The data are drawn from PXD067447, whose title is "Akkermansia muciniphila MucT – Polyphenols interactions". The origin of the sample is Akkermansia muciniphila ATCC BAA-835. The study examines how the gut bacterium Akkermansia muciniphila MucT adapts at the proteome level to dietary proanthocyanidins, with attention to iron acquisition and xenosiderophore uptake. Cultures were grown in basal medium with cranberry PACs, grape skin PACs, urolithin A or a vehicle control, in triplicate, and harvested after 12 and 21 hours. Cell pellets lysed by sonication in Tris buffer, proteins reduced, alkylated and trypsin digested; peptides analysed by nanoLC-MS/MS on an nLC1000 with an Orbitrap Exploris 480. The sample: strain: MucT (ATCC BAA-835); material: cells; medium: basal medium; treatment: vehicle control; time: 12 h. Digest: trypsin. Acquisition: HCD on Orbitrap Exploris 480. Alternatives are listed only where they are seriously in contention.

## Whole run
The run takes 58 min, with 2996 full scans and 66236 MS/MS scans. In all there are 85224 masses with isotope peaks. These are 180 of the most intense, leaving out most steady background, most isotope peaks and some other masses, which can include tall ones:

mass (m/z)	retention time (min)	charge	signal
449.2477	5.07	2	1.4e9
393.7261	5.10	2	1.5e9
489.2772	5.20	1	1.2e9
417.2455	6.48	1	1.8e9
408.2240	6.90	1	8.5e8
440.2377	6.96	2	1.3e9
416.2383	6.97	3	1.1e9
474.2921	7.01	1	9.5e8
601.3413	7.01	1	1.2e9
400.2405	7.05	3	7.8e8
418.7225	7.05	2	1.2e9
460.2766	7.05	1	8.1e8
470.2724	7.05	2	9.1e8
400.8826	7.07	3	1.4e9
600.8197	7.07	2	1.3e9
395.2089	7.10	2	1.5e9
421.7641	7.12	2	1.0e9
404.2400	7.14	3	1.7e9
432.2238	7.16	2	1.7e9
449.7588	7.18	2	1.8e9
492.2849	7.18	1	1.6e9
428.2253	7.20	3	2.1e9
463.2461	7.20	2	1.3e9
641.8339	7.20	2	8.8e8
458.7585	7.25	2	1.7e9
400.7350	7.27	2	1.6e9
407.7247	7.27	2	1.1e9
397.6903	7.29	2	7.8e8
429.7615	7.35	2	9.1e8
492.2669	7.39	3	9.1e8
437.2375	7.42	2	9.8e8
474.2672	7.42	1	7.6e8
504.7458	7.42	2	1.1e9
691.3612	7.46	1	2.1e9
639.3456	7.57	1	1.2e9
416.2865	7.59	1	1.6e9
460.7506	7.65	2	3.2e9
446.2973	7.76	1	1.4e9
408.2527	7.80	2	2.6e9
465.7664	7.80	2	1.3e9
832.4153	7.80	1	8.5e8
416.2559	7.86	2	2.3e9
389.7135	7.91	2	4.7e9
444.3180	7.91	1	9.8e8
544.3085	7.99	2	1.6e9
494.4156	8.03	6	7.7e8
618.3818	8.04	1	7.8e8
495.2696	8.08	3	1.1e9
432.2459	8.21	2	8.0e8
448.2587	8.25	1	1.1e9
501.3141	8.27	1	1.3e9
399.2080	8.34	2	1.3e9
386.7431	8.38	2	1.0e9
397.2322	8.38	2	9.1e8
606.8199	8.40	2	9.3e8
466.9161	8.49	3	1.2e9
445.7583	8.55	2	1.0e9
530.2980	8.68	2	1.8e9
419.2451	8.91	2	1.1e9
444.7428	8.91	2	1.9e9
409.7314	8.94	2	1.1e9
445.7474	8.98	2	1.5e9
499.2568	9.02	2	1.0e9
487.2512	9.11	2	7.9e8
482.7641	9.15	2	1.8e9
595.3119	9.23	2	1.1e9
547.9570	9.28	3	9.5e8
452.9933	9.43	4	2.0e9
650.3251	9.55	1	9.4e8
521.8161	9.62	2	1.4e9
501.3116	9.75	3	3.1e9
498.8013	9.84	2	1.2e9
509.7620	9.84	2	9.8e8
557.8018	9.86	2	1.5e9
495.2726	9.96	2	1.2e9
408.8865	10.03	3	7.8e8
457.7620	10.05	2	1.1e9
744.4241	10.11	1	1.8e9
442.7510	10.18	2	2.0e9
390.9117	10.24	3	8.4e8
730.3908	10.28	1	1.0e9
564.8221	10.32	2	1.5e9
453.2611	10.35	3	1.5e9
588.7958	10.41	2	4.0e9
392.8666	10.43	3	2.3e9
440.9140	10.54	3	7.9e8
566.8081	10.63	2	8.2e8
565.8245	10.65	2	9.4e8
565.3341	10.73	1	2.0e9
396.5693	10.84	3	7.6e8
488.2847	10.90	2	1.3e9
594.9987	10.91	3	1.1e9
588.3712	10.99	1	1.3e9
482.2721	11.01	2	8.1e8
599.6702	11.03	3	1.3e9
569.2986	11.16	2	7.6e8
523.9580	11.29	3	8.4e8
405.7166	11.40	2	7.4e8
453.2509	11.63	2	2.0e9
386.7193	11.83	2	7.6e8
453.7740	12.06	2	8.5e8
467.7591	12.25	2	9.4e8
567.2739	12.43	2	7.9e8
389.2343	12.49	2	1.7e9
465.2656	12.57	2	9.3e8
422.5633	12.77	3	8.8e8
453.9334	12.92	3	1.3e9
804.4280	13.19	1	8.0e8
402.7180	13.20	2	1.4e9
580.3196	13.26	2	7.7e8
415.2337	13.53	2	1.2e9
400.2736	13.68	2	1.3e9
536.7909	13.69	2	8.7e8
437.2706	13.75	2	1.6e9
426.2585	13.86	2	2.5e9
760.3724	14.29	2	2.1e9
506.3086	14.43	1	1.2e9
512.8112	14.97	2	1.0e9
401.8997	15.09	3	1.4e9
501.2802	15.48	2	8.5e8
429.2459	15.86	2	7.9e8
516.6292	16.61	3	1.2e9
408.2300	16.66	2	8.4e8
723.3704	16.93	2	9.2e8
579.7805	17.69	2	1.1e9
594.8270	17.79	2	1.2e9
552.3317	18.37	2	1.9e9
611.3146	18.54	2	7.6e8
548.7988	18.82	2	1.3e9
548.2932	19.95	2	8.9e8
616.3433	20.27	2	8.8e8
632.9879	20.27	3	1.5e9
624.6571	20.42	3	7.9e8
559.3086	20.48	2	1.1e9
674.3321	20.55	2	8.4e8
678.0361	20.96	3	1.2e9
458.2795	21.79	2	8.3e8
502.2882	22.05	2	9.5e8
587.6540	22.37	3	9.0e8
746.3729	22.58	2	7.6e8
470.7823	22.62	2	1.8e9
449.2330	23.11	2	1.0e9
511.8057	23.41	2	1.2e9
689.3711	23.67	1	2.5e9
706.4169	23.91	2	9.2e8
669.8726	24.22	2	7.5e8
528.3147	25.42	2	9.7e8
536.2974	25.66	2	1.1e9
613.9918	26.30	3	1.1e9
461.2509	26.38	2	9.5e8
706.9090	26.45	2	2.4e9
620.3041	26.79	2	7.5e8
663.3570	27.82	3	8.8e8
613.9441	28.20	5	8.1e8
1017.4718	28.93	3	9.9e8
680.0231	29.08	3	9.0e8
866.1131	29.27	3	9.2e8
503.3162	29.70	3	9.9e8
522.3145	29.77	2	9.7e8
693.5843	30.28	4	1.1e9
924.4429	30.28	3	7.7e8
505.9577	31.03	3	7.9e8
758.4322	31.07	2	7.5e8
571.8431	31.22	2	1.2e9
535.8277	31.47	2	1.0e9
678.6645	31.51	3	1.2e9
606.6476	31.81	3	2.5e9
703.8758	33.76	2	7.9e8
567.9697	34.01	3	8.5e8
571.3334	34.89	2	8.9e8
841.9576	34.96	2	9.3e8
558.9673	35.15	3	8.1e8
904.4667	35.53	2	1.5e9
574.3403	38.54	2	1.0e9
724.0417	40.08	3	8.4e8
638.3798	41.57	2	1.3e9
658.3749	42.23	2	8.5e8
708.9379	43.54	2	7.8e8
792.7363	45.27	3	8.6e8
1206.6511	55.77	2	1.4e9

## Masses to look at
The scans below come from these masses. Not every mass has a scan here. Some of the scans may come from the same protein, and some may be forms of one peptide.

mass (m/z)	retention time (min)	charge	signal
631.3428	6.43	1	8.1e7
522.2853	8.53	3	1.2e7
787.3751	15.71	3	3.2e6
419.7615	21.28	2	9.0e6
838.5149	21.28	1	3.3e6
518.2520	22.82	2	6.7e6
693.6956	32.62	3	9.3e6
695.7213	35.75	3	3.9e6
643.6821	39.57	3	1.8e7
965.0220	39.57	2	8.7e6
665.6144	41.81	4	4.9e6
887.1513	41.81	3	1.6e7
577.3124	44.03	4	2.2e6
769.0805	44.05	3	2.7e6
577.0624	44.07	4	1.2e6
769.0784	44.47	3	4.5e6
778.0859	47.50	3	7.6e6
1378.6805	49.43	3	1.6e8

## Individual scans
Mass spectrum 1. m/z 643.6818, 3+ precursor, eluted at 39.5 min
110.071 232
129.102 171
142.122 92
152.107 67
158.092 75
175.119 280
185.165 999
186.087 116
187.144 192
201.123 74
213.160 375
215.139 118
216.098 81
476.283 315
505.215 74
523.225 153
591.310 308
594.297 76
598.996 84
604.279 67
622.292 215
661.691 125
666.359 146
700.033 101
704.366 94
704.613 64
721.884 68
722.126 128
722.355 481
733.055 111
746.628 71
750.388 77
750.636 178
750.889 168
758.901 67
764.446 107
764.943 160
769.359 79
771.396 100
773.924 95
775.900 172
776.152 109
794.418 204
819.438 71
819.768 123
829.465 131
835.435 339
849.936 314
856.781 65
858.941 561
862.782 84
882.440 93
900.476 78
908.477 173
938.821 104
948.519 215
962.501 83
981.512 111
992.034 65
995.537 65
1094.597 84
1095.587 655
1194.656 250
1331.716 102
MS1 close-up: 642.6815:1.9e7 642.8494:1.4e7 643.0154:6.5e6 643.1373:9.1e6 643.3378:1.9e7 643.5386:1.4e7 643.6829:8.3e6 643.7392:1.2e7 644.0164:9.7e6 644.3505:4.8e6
Matched peaks:
imm. H	110.071
y1-NH3	158.092
y1	175.119
a2	185.165
int GQ	186.087
int IT-CO	187.144
int SI	201.123
b2	213.160
int IT	215.139
y4	476.283
y5	591.310
y11++	666.359
y12-NH3++	721.884
y6	722.355
y13-NH3++	750.388
y13++	758.901
y14++	794.418
y7	835.435
y15-H2O++	849.936
y15++	858.941
y16++	908.477
y8	948.519
b9	981.512
b10	1094.597
y9	1095.587
y10	1194.656
y11	1331.716
Peptide call: LVEAGQHVFLLMDSITR (prob. 99%)

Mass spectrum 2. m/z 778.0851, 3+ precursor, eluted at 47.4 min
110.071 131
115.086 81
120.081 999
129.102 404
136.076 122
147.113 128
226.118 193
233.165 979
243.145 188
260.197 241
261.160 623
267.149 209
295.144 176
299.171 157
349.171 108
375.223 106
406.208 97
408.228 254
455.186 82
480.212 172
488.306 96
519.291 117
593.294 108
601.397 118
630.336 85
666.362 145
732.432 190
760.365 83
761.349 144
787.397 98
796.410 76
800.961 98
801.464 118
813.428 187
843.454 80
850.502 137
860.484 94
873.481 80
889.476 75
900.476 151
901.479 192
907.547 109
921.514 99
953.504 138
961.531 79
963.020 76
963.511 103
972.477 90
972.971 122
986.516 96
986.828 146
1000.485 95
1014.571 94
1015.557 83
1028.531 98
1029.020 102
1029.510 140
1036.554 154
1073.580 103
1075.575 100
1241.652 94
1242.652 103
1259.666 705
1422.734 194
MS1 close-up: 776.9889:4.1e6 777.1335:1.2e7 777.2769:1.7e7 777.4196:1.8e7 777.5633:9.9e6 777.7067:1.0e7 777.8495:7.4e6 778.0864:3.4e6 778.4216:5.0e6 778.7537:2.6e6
Matched peaks:
imm. F	120.081
y1-H2O	129.102
imm. Y	136.076
y1	147.113
a2	233.165
b2-H2O	243.145
y2	260.197
b2	261.160
int FF-CO	267.149
int FF	295.144
y3	375.223
int NKY	406.208
b3	408.228
y4	488.306
int LNKY	519.291
y5	601.397
y11++	630.336
y6	732.432
y7-NH3	843.454
y7	860.484
y15++	889.476
y8	961.531
y16++	963.020
b17-NH3++	1028.531
y17++	1036.554
b8	1073.580
y9	1075.575
y11-H2O	1241.652
y11-NH3	1242.652
y11	1259.666
y12	1422.734
Peptide call: FLFFLNKYPSNTQMLLDLK (prob. 99%)

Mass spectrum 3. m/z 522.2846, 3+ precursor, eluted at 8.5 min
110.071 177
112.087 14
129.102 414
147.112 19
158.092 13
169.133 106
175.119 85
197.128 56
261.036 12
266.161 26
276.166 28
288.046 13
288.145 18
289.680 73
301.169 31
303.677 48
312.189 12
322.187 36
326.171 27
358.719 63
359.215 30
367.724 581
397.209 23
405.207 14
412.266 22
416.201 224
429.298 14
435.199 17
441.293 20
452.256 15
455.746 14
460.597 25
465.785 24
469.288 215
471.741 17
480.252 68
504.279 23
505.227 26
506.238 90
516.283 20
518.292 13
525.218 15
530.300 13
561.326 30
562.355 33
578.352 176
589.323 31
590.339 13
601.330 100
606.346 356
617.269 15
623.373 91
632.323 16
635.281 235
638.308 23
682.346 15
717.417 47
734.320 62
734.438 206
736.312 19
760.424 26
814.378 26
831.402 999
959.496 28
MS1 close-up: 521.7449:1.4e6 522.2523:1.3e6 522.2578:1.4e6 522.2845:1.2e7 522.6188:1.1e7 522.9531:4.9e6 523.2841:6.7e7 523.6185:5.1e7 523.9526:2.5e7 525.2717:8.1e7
Matched peaks:
imm. H	110.071
imm. R-NH3	112.087
y1-NH3	158.092
int PV-CO	169.133
y1	175.119
int PV	197.128
int HK	266.161
b6++	303.677
int PVE	326.171
b7-H2O++	358.719
b7-NH3++	359.215
b7++	367.724
int PVEA	397.209
b4	412.266
y7++	416.201
y3	435.199
a5	441.293
b5-NH3	452.256
b9++	465.785
b5	469.288
y8-NH3++	471.741
y8++	480.252
y4	506.238
prec-H2O+++	516.283
a6	578.352
b6-NH3	589.323
b6	606.346
y5-H2O	617.269
y5	635.281
b7-NH3	717.417
b7	734.438
y7-NH3	814.378
y7	831.402
y8	959.496
Peptide call: RALAGHKPVEAMER (prob. 99%)

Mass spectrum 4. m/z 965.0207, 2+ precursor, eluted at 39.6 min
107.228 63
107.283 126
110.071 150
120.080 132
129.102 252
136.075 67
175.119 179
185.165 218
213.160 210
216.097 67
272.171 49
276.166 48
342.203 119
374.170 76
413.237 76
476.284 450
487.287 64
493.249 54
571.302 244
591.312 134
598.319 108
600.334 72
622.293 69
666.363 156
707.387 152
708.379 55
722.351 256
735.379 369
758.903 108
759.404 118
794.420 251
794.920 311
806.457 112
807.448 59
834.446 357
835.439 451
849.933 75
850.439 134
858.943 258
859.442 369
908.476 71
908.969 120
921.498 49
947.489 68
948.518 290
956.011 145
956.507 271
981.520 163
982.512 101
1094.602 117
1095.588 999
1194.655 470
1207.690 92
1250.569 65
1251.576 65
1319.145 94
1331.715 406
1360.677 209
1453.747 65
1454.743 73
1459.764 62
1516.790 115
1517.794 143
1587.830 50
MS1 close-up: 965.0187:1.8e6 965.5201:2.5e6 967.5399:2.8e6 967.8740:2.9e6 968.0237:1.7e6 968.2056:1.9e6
The same neutral mass as scan 1, in a different charge state and at about the same time. Recurring here: that scan's y9, y10, y11, y11++, y13++, y14++, y15++ and y16++.
Matched peaks:
imm. H	110.071
imm. F	120.080
y1	175.119
a2	185.165
b2	213.160
y2	276.166
b3	342.203
b4	413.237
y4	476.284
y5	591.312
b6	598.319
y11++	666.363
a7	707.387
y6	722.351
b7	735.379
y13++	758.903
y13++ 13C	759.404
y14++	794.420
y14++ 13C	794.920
a8	806.457
b8	834.446
y7	835.439
y15-H2O++	849.933
y15-H2O++ 13C	850.439
y15++	858.943
y15++ 13C	859.442
y16++	908.476
y16++ 13C	908.969
y8	948.518
prec-H2O++	956.011
prec-NH3++	956.507
b9	981.520
b10	1094.602
y9	1095.588
y10	1194.655
b11	1207.690
y11	1331.715
b13	1453.747
b13 13C	1454.743
y12	1459.764
y13	1516.790
y13 13C	1517.794
y14	1587.830
Peptide call: LVEAGQHVFLLMDSITR (prob. 99%)

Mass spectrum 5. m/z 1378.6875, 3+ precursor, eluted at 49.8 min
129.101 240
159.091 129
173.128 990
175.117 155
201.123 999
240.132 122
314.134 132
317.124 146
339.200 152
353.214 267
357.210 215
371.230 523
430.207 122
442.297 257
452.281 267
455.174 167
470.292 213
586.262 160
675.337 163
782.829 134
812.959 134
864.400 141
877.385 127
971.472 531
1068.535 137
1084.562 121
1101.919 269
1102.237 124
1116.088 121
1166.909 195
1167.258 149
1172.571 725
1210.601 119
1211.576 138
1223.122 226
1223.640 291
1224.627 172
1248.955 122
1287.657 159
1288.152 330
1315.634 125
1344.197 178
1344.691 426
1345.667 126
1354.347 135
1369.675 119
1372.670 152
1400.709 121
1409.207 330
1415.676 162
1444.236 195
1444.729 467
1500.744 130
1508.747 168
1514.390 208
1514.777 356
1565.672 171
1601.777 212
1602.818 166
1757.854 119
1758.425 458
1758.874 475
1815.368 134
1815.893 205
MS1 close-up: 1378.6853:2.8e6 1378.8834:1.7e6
Matched peaks: no ion series assigned
Peptide call: no reliable match

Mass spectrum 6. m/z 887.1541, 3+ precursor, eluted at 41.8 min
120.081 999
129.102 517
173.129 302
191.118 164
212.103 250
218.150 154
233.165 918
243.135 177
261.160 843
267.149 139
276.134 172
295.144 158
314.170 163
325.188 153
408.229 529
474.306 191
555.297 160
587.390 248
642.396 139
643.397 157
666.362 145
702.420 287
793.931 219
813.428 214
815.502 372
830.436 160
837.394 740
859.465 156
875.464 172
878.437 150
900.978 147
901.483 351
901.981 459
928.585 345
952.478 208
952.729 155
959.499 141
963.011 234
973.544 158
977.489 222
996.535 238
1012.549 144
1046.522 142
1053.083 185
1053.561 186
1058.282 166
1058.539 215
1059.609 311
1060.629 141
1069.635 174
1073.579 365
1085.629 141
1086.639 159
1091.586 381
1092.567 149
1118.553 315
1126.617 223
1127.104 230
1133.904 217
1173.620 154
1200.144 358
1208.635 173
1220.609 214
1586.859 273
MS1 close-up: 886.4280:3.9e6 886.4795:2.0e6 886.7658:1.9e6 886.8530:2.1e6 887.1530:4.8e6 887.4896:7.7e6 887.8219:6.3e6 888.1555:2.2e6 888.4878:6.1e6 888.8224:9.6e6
Against scan 2, this peptide measures about 327.21 Da heavier. The peaks in common include that scan's b2, b3 and b8. Shifted by that mass: that scan's y2 to 587.390 (y5 here), y3 to 702.420 (y6 here), y4 to 815.502 (y7 here), y5 to 928.585 (y8 here), y11 to 1586.859 (y14 here).
Matched peaks:
imm. F	120.081
y2	218.150
a2	233.165
b2	261.160
int FF-CO	267.149
int FF	295.144
b3	408.229
y4	474.306
b4	555.297
y5	587.390
y6	702.420
y14++	793.931
y7	815.502
y15++	875.464
y8	928.585
y17++	996.535
y18++	1053.083
b8	1073.579
y19++	1126.617
y20++	1200.144
y14	1586.859
Peptide call: FLFFLNKYPSNTQMLLDLKQKA (prob. 99%)

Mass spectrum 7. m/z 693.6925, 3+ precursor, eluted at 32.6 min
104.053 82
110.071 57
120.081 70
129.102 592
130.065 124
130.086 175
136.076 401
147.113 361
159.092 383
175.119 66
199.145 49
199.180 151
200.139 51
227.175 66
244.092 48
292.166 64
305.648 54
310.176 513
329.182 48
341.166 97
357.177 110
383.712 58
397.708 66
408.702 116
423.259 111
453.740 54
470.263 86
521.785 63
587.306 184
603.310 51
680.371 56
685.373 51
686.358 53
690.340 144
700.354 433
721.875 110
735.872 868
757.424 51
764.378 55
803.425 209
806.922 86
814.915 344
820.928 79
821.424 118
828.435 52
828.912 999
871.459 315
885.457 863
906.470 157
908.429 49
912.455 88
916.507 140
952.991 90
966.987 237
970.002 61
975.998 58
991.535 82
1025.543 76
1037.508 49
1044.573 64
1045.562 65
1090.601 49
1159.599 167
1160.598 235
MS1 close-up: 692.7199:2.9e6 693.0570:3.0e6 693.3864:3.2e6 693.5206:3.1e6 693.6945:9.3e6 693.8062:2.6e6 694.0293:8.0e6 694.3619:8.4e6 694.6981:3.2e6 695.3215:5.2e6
Matched peaks:
imm. M	104.053
y1-H2O	129.102
y1-NH3	130.086
imm. Y	136.076
y1	147.113
imm. W	159.092
int LI-CO	199.180
int LI	227.175
y2-H2O	292.166
y2	310.176
b7++	408.702
y3	423.259
y7++	453.740
b9++	521.785
b10++	587.306
y5	680.371
b12++	700.354
b13++	735.872
b14++	828.912
b15++	885.457
y7	906.470
b8-NH3	912.455
b16++	966.987
b9-NH3	1025.543
y8	1037.508
Peptide call: SGTRREELIMPEAWLYK (prob. 99%)

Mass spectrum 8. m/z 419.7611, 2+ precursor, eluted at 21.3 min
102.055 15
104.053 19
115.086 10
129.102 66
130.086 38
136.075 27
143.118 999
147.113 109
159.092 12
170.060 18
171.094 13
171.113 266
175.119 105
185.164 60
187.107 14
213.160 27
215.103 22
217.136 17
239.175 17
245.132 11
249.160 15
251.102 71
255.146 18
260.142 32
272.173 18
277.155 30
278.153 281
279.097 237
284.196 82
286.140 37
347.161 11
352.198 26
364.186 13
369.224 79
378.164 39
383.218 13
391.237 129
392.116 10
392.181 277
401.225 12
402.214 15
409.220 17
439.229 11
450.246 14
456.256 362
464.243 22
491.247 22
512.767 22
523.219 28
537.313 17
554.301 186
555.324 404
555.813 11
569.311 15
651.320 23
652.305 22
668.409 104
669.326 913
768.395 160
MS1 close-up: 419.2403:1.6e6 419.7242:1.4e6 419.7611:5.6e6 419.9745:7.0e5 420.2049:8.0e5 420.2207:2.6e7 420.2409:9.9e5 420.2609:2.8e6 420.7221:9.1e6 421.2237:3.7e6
Matched peaks:
a2	143.118
b2	171.113
y1	175.119
int IV-CO	185.164
int VS	187.107
int IV	213.160
y2-NH3	255.146
y2	272.173
b3	284.196
y3-NH3	352.198
y3	369.224
y4-NH3	439.229
y4	456.256
y5-H2O	537.313
y5	555.324
y6	668.409
Peptide call: GLIVSPPR (prob. 99%)
Likely co-fragmented peptide: AVDYLMK [z=2] - y1 147.113, y2 278.153, b3 286.140, y3 391.237, y4 554.301, y5 669.326, y6 768.395

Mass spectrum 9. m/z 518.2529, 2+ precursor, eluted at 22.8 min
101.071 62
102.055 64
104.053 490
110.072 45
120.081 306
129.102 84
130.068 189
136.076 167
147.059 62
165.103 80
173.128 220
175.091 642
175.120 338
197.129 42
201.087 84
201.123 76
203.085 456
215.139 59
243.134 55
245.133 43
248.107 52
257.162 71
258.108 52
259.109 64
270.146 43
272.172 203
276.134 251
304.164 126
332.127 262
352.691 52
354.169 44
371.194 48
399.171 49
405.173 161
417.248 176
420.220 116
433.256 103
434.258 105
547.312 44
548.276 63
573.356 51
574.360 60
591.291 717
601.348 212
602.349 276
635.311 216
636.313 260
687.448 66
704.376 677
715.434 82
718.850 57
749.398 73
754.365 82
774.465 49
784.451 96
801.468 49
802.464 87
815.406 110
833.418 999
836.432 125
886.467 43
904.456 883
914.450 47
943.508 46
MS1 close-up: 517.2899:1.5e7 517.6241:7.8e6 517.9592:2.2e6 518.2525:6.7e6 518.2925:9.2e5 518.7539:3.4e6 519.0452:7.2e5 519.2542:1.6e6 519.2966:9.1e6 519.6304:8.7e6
Matched peaks:
imm. E	102.055
imm. M	104.053
a2	175.091
y1	175.120
int AE	201.087
b2	203.085
int EL-CO	215.139
int EL	243.134
y2	304.164
b3	332.127
y5++	352.691
y3	417.248
y4	591.291
y5	704.376
y6-H2O	815.406
y6	833.418
y7	904.456
Peptide call: MAELC(+71.04)IER (prob. 90%)

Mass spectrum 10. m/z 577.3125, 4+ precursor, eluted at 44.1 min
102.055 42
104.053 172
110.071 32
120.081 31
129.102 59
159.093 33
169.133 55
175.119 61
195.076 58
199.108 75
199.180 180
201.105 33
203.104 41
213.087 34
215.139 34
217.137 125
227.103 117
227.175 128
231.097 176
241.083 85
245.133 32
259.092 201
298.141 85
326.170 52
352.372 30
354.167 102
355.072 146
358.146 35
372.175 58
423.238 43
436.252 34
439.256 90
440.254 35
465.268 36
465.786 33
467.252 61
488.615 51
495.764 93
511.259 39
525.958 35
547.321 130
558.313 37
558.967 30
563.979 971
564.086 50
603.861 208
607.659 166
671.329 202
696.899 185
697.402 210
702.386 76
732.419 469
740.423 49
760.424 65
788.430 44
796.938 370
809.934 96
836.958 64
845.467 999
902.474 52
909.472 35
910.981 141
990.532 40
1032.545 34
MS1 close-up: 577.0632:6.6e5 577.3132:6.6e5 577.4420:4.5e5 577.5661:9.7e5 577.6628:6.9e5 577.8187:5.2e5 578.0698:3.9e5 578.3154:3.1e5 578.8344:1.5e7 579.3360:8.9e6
Matched peaks:
a1	102.055
imm. M	104.053
imm. W	159.093
y1	175.119
int PE-CO	199.108
int LI-CO	199.180
int IM-CO	217.137
int PE	227.103
int LI	227.175
a2	231.097
b2-H2O	241.083
int IM	245.133
b2	259.092
int PEA	298.141
b3-H2O	354.167
int MPE	358.146
b3	372.175
y7++	465.786
b4-H2O	467.252
y11+++	488.615
y8++	547.321
y13+++	563.979
y9++	603.861
y14+++	607.659
y10++	696.899
y10++ 13C	697.402
y11++	732.419
y12-NH3++	788.430
y12++	796.938
y13-NH3++	836.958
y13++	845.467
y14-NH3++	902.474
y14++	910.981
Peptide call: EELIMPEAWLYKMNLIRR selected as M+1 (prob. 99%)

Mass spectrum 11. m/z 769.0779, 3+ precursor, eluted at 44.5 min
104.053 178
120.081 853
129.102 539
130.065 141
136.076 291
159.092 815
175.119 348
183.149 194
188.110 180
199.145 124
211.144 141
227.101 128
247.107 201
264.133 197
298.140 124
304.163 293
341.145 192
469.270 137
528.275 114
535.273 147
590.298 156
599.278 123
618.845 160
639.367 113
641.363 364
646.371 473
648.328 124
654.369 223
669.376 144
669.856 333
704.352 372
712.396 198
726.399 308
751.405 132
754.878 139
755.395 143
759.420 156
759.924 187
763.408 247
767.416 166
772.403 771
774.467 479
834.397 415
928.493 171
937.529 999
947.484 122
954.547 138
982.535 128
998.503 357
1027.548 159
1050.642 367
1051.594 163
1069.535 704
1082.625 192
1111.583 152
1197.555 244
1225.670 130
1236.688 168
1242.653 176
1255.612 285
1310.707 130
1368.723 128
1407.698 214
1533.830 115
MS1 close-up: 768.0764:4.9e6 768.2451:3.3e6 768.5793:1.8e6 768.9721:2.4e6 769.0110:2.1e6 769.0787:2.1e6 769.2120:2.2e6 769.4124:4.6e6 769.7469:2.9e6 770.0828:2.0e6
Matched peaks:
imm. M	104.053
imm. Y	136.076
imm. W	159.092
y1	175.119
int PE	227.101
int PEA	298.140
y7++	469.270
b4	528.275
b9++	535.273
y9++	618.845
b5	641.363
y5	646.371
y10++	654.369
prec-NH3+++	763.408
y12++	767.416
b6	772.403
y6	774.467
y7	937.529
b8	998.503
b9	1069.535
y9	1236.688
b10	1255.612
y12	1533.830
Peptide call: REELIMPEAWLYKMNLIR (prob. 99%)

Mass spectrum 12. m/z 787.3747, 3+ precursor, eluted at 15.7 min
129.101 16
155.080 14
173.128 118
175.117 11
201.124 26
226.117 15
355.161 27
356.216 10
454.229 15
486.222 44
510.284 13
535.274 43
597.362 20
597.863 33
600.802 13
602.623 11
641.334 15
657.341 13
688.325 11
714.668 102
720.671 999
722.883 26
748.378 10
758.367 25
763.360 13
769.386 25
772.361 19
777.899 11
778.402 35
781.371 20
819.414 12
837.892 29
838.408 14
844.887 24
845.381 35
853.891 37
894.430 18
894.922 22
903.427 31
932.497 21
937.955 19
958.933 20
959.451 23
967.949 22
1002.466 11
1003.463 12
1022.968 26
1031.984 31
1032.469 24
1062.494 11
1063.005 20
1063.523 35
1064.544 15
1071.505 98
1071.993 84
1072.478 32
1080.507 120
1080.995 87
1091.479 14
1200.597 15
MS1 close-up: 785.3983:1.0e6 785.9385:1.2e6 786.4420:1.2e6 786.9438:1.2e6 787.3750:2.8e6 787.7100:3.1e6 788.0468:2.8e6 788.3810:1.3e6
Matched peaks:
a2	173.128
y1	175.117
b2	201.124
int PGA	226.117
int PGAE	355.161
int PGAEV	454.229
y3	486.222
y8++	535.274
y18+++	688.325
y19+++	720.671
y20+++	758.367
y13-H2O++	763.360
y13++	772.361
prec-H2O+++	781.371
y6-H2O	838.408
y14-H2O++	844.887
y14-NH3++	845.381
y14++	853.891
y15-H2O++	894.430
y15-NH3++	894.922
y15++	903.427
b18++	937.955
y16-H2O++	958.933
y16++	967.949
y17++	1003.463
y18-H2O++	1022.968
y18++	1031.984
b11	1062.494
y19-H2O++	1071.505
y19-NH3++	1071.993
y19++	1080.507
Peptide call: SLPGAEVYASSNDGRVRDHC(+71.04)R (prob. 75%)

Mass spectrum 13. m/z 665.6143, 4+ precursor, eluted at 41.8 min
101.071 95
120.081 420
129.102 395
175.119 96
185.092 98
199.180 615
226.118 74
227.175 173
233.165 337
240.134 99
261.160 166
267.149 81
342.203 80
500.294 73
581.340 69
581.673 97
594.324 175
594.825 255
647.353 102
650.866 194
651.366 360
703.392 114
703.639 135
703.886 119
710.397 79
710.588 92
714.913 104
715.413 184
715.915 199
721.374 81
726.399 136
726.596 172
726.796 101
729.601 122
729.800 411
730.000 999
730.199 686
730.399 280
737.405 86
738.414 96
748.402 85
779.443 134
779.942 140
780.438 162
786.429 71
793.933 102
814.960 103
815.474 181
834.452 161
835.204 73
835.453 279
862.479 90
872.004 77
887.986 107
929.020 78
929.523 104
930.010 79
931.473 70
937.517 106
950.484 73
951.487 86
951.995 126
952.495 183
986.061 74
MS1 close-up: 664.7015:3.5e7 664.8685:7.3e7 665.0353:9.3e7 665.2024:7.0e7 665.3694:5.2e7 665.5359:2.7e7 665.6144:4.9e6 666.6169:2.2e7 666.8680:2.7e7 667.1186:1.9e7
Matched peaks:
imm. Q	101.071
imm. F	120.081
a2	233.165
b2	261.160
y14++	793.933
Peptide call: FLFFLNKYPSNTQMLLDLKQKA (prob. 60%)

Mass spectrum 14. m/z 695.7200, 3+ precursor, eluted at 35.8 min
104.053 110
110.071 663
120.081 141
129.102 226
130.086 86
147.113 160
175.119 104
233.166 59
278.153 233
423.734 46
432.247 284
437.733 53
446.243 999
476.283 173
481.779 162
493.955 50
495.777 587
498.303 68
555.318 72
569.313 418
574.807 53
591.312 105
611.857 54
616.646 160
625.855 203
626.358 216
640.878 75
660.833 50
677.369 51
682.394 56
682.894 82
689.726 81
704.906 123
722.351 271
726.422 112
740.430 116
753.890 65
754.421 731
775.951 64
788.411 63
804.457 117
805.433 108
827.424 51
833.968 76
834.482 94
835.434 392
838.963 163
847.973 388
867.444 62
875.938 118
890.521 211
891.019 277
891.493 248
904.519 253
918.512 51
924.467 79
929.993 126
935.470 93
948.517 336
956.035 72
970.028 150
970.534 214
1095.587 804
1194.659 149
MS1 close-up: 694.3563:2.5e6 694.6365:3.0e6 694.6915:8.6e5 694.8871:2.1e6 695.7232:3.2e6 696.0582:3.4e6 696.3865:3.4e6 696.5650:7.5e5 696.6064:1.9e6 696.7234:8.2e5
Relative to scan 4, this peptide measures about 156.11 Da heavier. Shared peaks include that scan's y1, y4, y5, y6, y7, y8, y9 and y10. Moved by the same mass: scan 4's b3 to 498.303 (b4 here), b6 to 754.421 (b7 here).
Matched peaks:
imm. M	104.053
imm. H	110.071
imm. F	120.081
y1	175.119
b8-NH3++	437.733
b8++	446.243
y4	476.283
b9++	495.777
b4	498.303
b10++	569.313
y5	591.312
b11++	625.855
b6	626.358
b12++	682.394
b12++ 13C	682.894
y6	722.351
a7	726.422
b7	754.421
b14++	805.433
y7	835.434
y8	948.517
y9	1095.587
y10	1194.659
Peptide call: RLVEAGQHVFLLMDSITR (prob. 90%)

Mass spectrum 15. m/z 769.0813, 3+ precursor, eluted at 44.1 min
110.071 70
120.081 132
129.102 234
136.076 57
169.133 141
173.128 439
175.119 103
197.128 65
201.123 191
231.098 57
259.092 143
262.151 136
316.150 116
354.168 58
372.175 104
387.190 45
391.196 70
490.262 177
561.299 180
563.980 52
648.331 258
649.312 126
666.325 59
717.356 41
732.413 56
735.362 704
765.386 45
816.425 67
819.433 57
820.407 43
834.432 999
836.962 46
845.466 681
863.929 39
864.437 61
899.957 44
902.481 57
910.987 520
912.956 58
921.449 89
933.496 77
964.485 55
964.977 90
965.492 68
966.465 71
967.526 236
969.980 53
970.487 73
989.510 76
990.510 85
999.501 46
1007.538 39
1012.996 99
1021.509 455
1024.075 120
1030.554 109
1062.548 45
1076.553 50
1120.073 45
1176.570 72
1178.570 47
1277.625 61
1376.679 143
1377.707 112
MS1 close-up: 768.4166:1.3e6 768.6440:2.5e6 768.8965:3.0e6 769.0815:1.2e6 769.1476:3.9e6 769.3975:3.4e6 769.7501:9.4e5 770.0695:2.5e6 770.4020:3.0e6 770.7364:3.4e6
Matched peaks:
imm. Y	136.076
y1	175.119
a2	231.098
b2	259.092
b3-H2O	354.168
b3	372.175
y11++	732.413
y13++	845.466
y14-NH3++	902.481
y14++	910.987
y15++	967.526
y16++	1024.075
Peptide call: EELIMPEAWLYKMNLIRR (prob. 90%)
Likely co-fragmented peptide: SLDAYLRM(+15.99)PDVVKFFENPVVSSAVESR [z=4] - b2 201.123, y2 262.151, b3 316.150, y3 391.196, y4 490.262, y5 561.299, y6 648.331, y7 735.362, b7 819.433, y8 834.432, y9 933.496, b8 966.465, y10 1030.554, b11 1277.625, b12 1376.679

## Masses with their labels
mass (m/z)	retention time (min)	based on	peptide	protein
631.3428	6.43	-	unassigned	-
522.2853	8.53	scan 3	RALAGHKPVEAMER	rho
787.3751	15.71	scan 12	SLPGAEVYASSNDGRVRDHC(+71.04)R (uncertain)	rho, if the peptide is right
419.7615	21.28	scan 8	GLIVSPPR	rho
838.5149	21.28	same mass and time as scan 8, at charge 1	GLIVSPPR	rho
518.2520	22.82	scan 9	MAELC(+71.04)IER	rho
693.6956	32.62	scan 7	SGTRREELIMPEAWLYK	rho
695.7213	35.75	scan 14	RLVEAGQHVFLLMDSITR	rho
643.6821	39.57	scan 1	LVEAGQHVFLLMDSITR	rho
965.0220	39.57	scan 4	LVEAGQHVFLLMDSITR	rho
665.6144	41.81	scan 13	FLFFLNKYPSNTQMLLDLKQKA (uncertain)	rho, if the peptide is right
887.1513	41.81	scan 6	FLFFLNKYPSNTQMLLDLKQKA	rho
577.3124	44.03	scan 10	EELIMPEAWLYKMNLIRR selected as M+1	rho
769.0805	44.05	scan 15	EELIMPEAWLYKMNLIRR	rho
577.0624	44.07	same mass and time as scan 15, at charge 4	EELIMPEAWLYKMNLIRR	rho
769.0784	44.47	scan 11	REELIMPEAWLYKMNLIR	rho
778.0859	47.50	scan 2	FLFFLNKYPSNTQMLLDLK	rho
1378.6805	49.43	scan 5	unassigned	-

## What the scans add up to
- Scans 1, 2, 3, 4, 6, 7, 8, 9, 10, 11, 14 and 15: 10 peptides of Transcription termination factor Rho (rho, B2UQ10). These scans cover residues 411-418, 481-488, 491-508 and 602-659 of its 659 residues. Scans 12 and 13 may belong here too.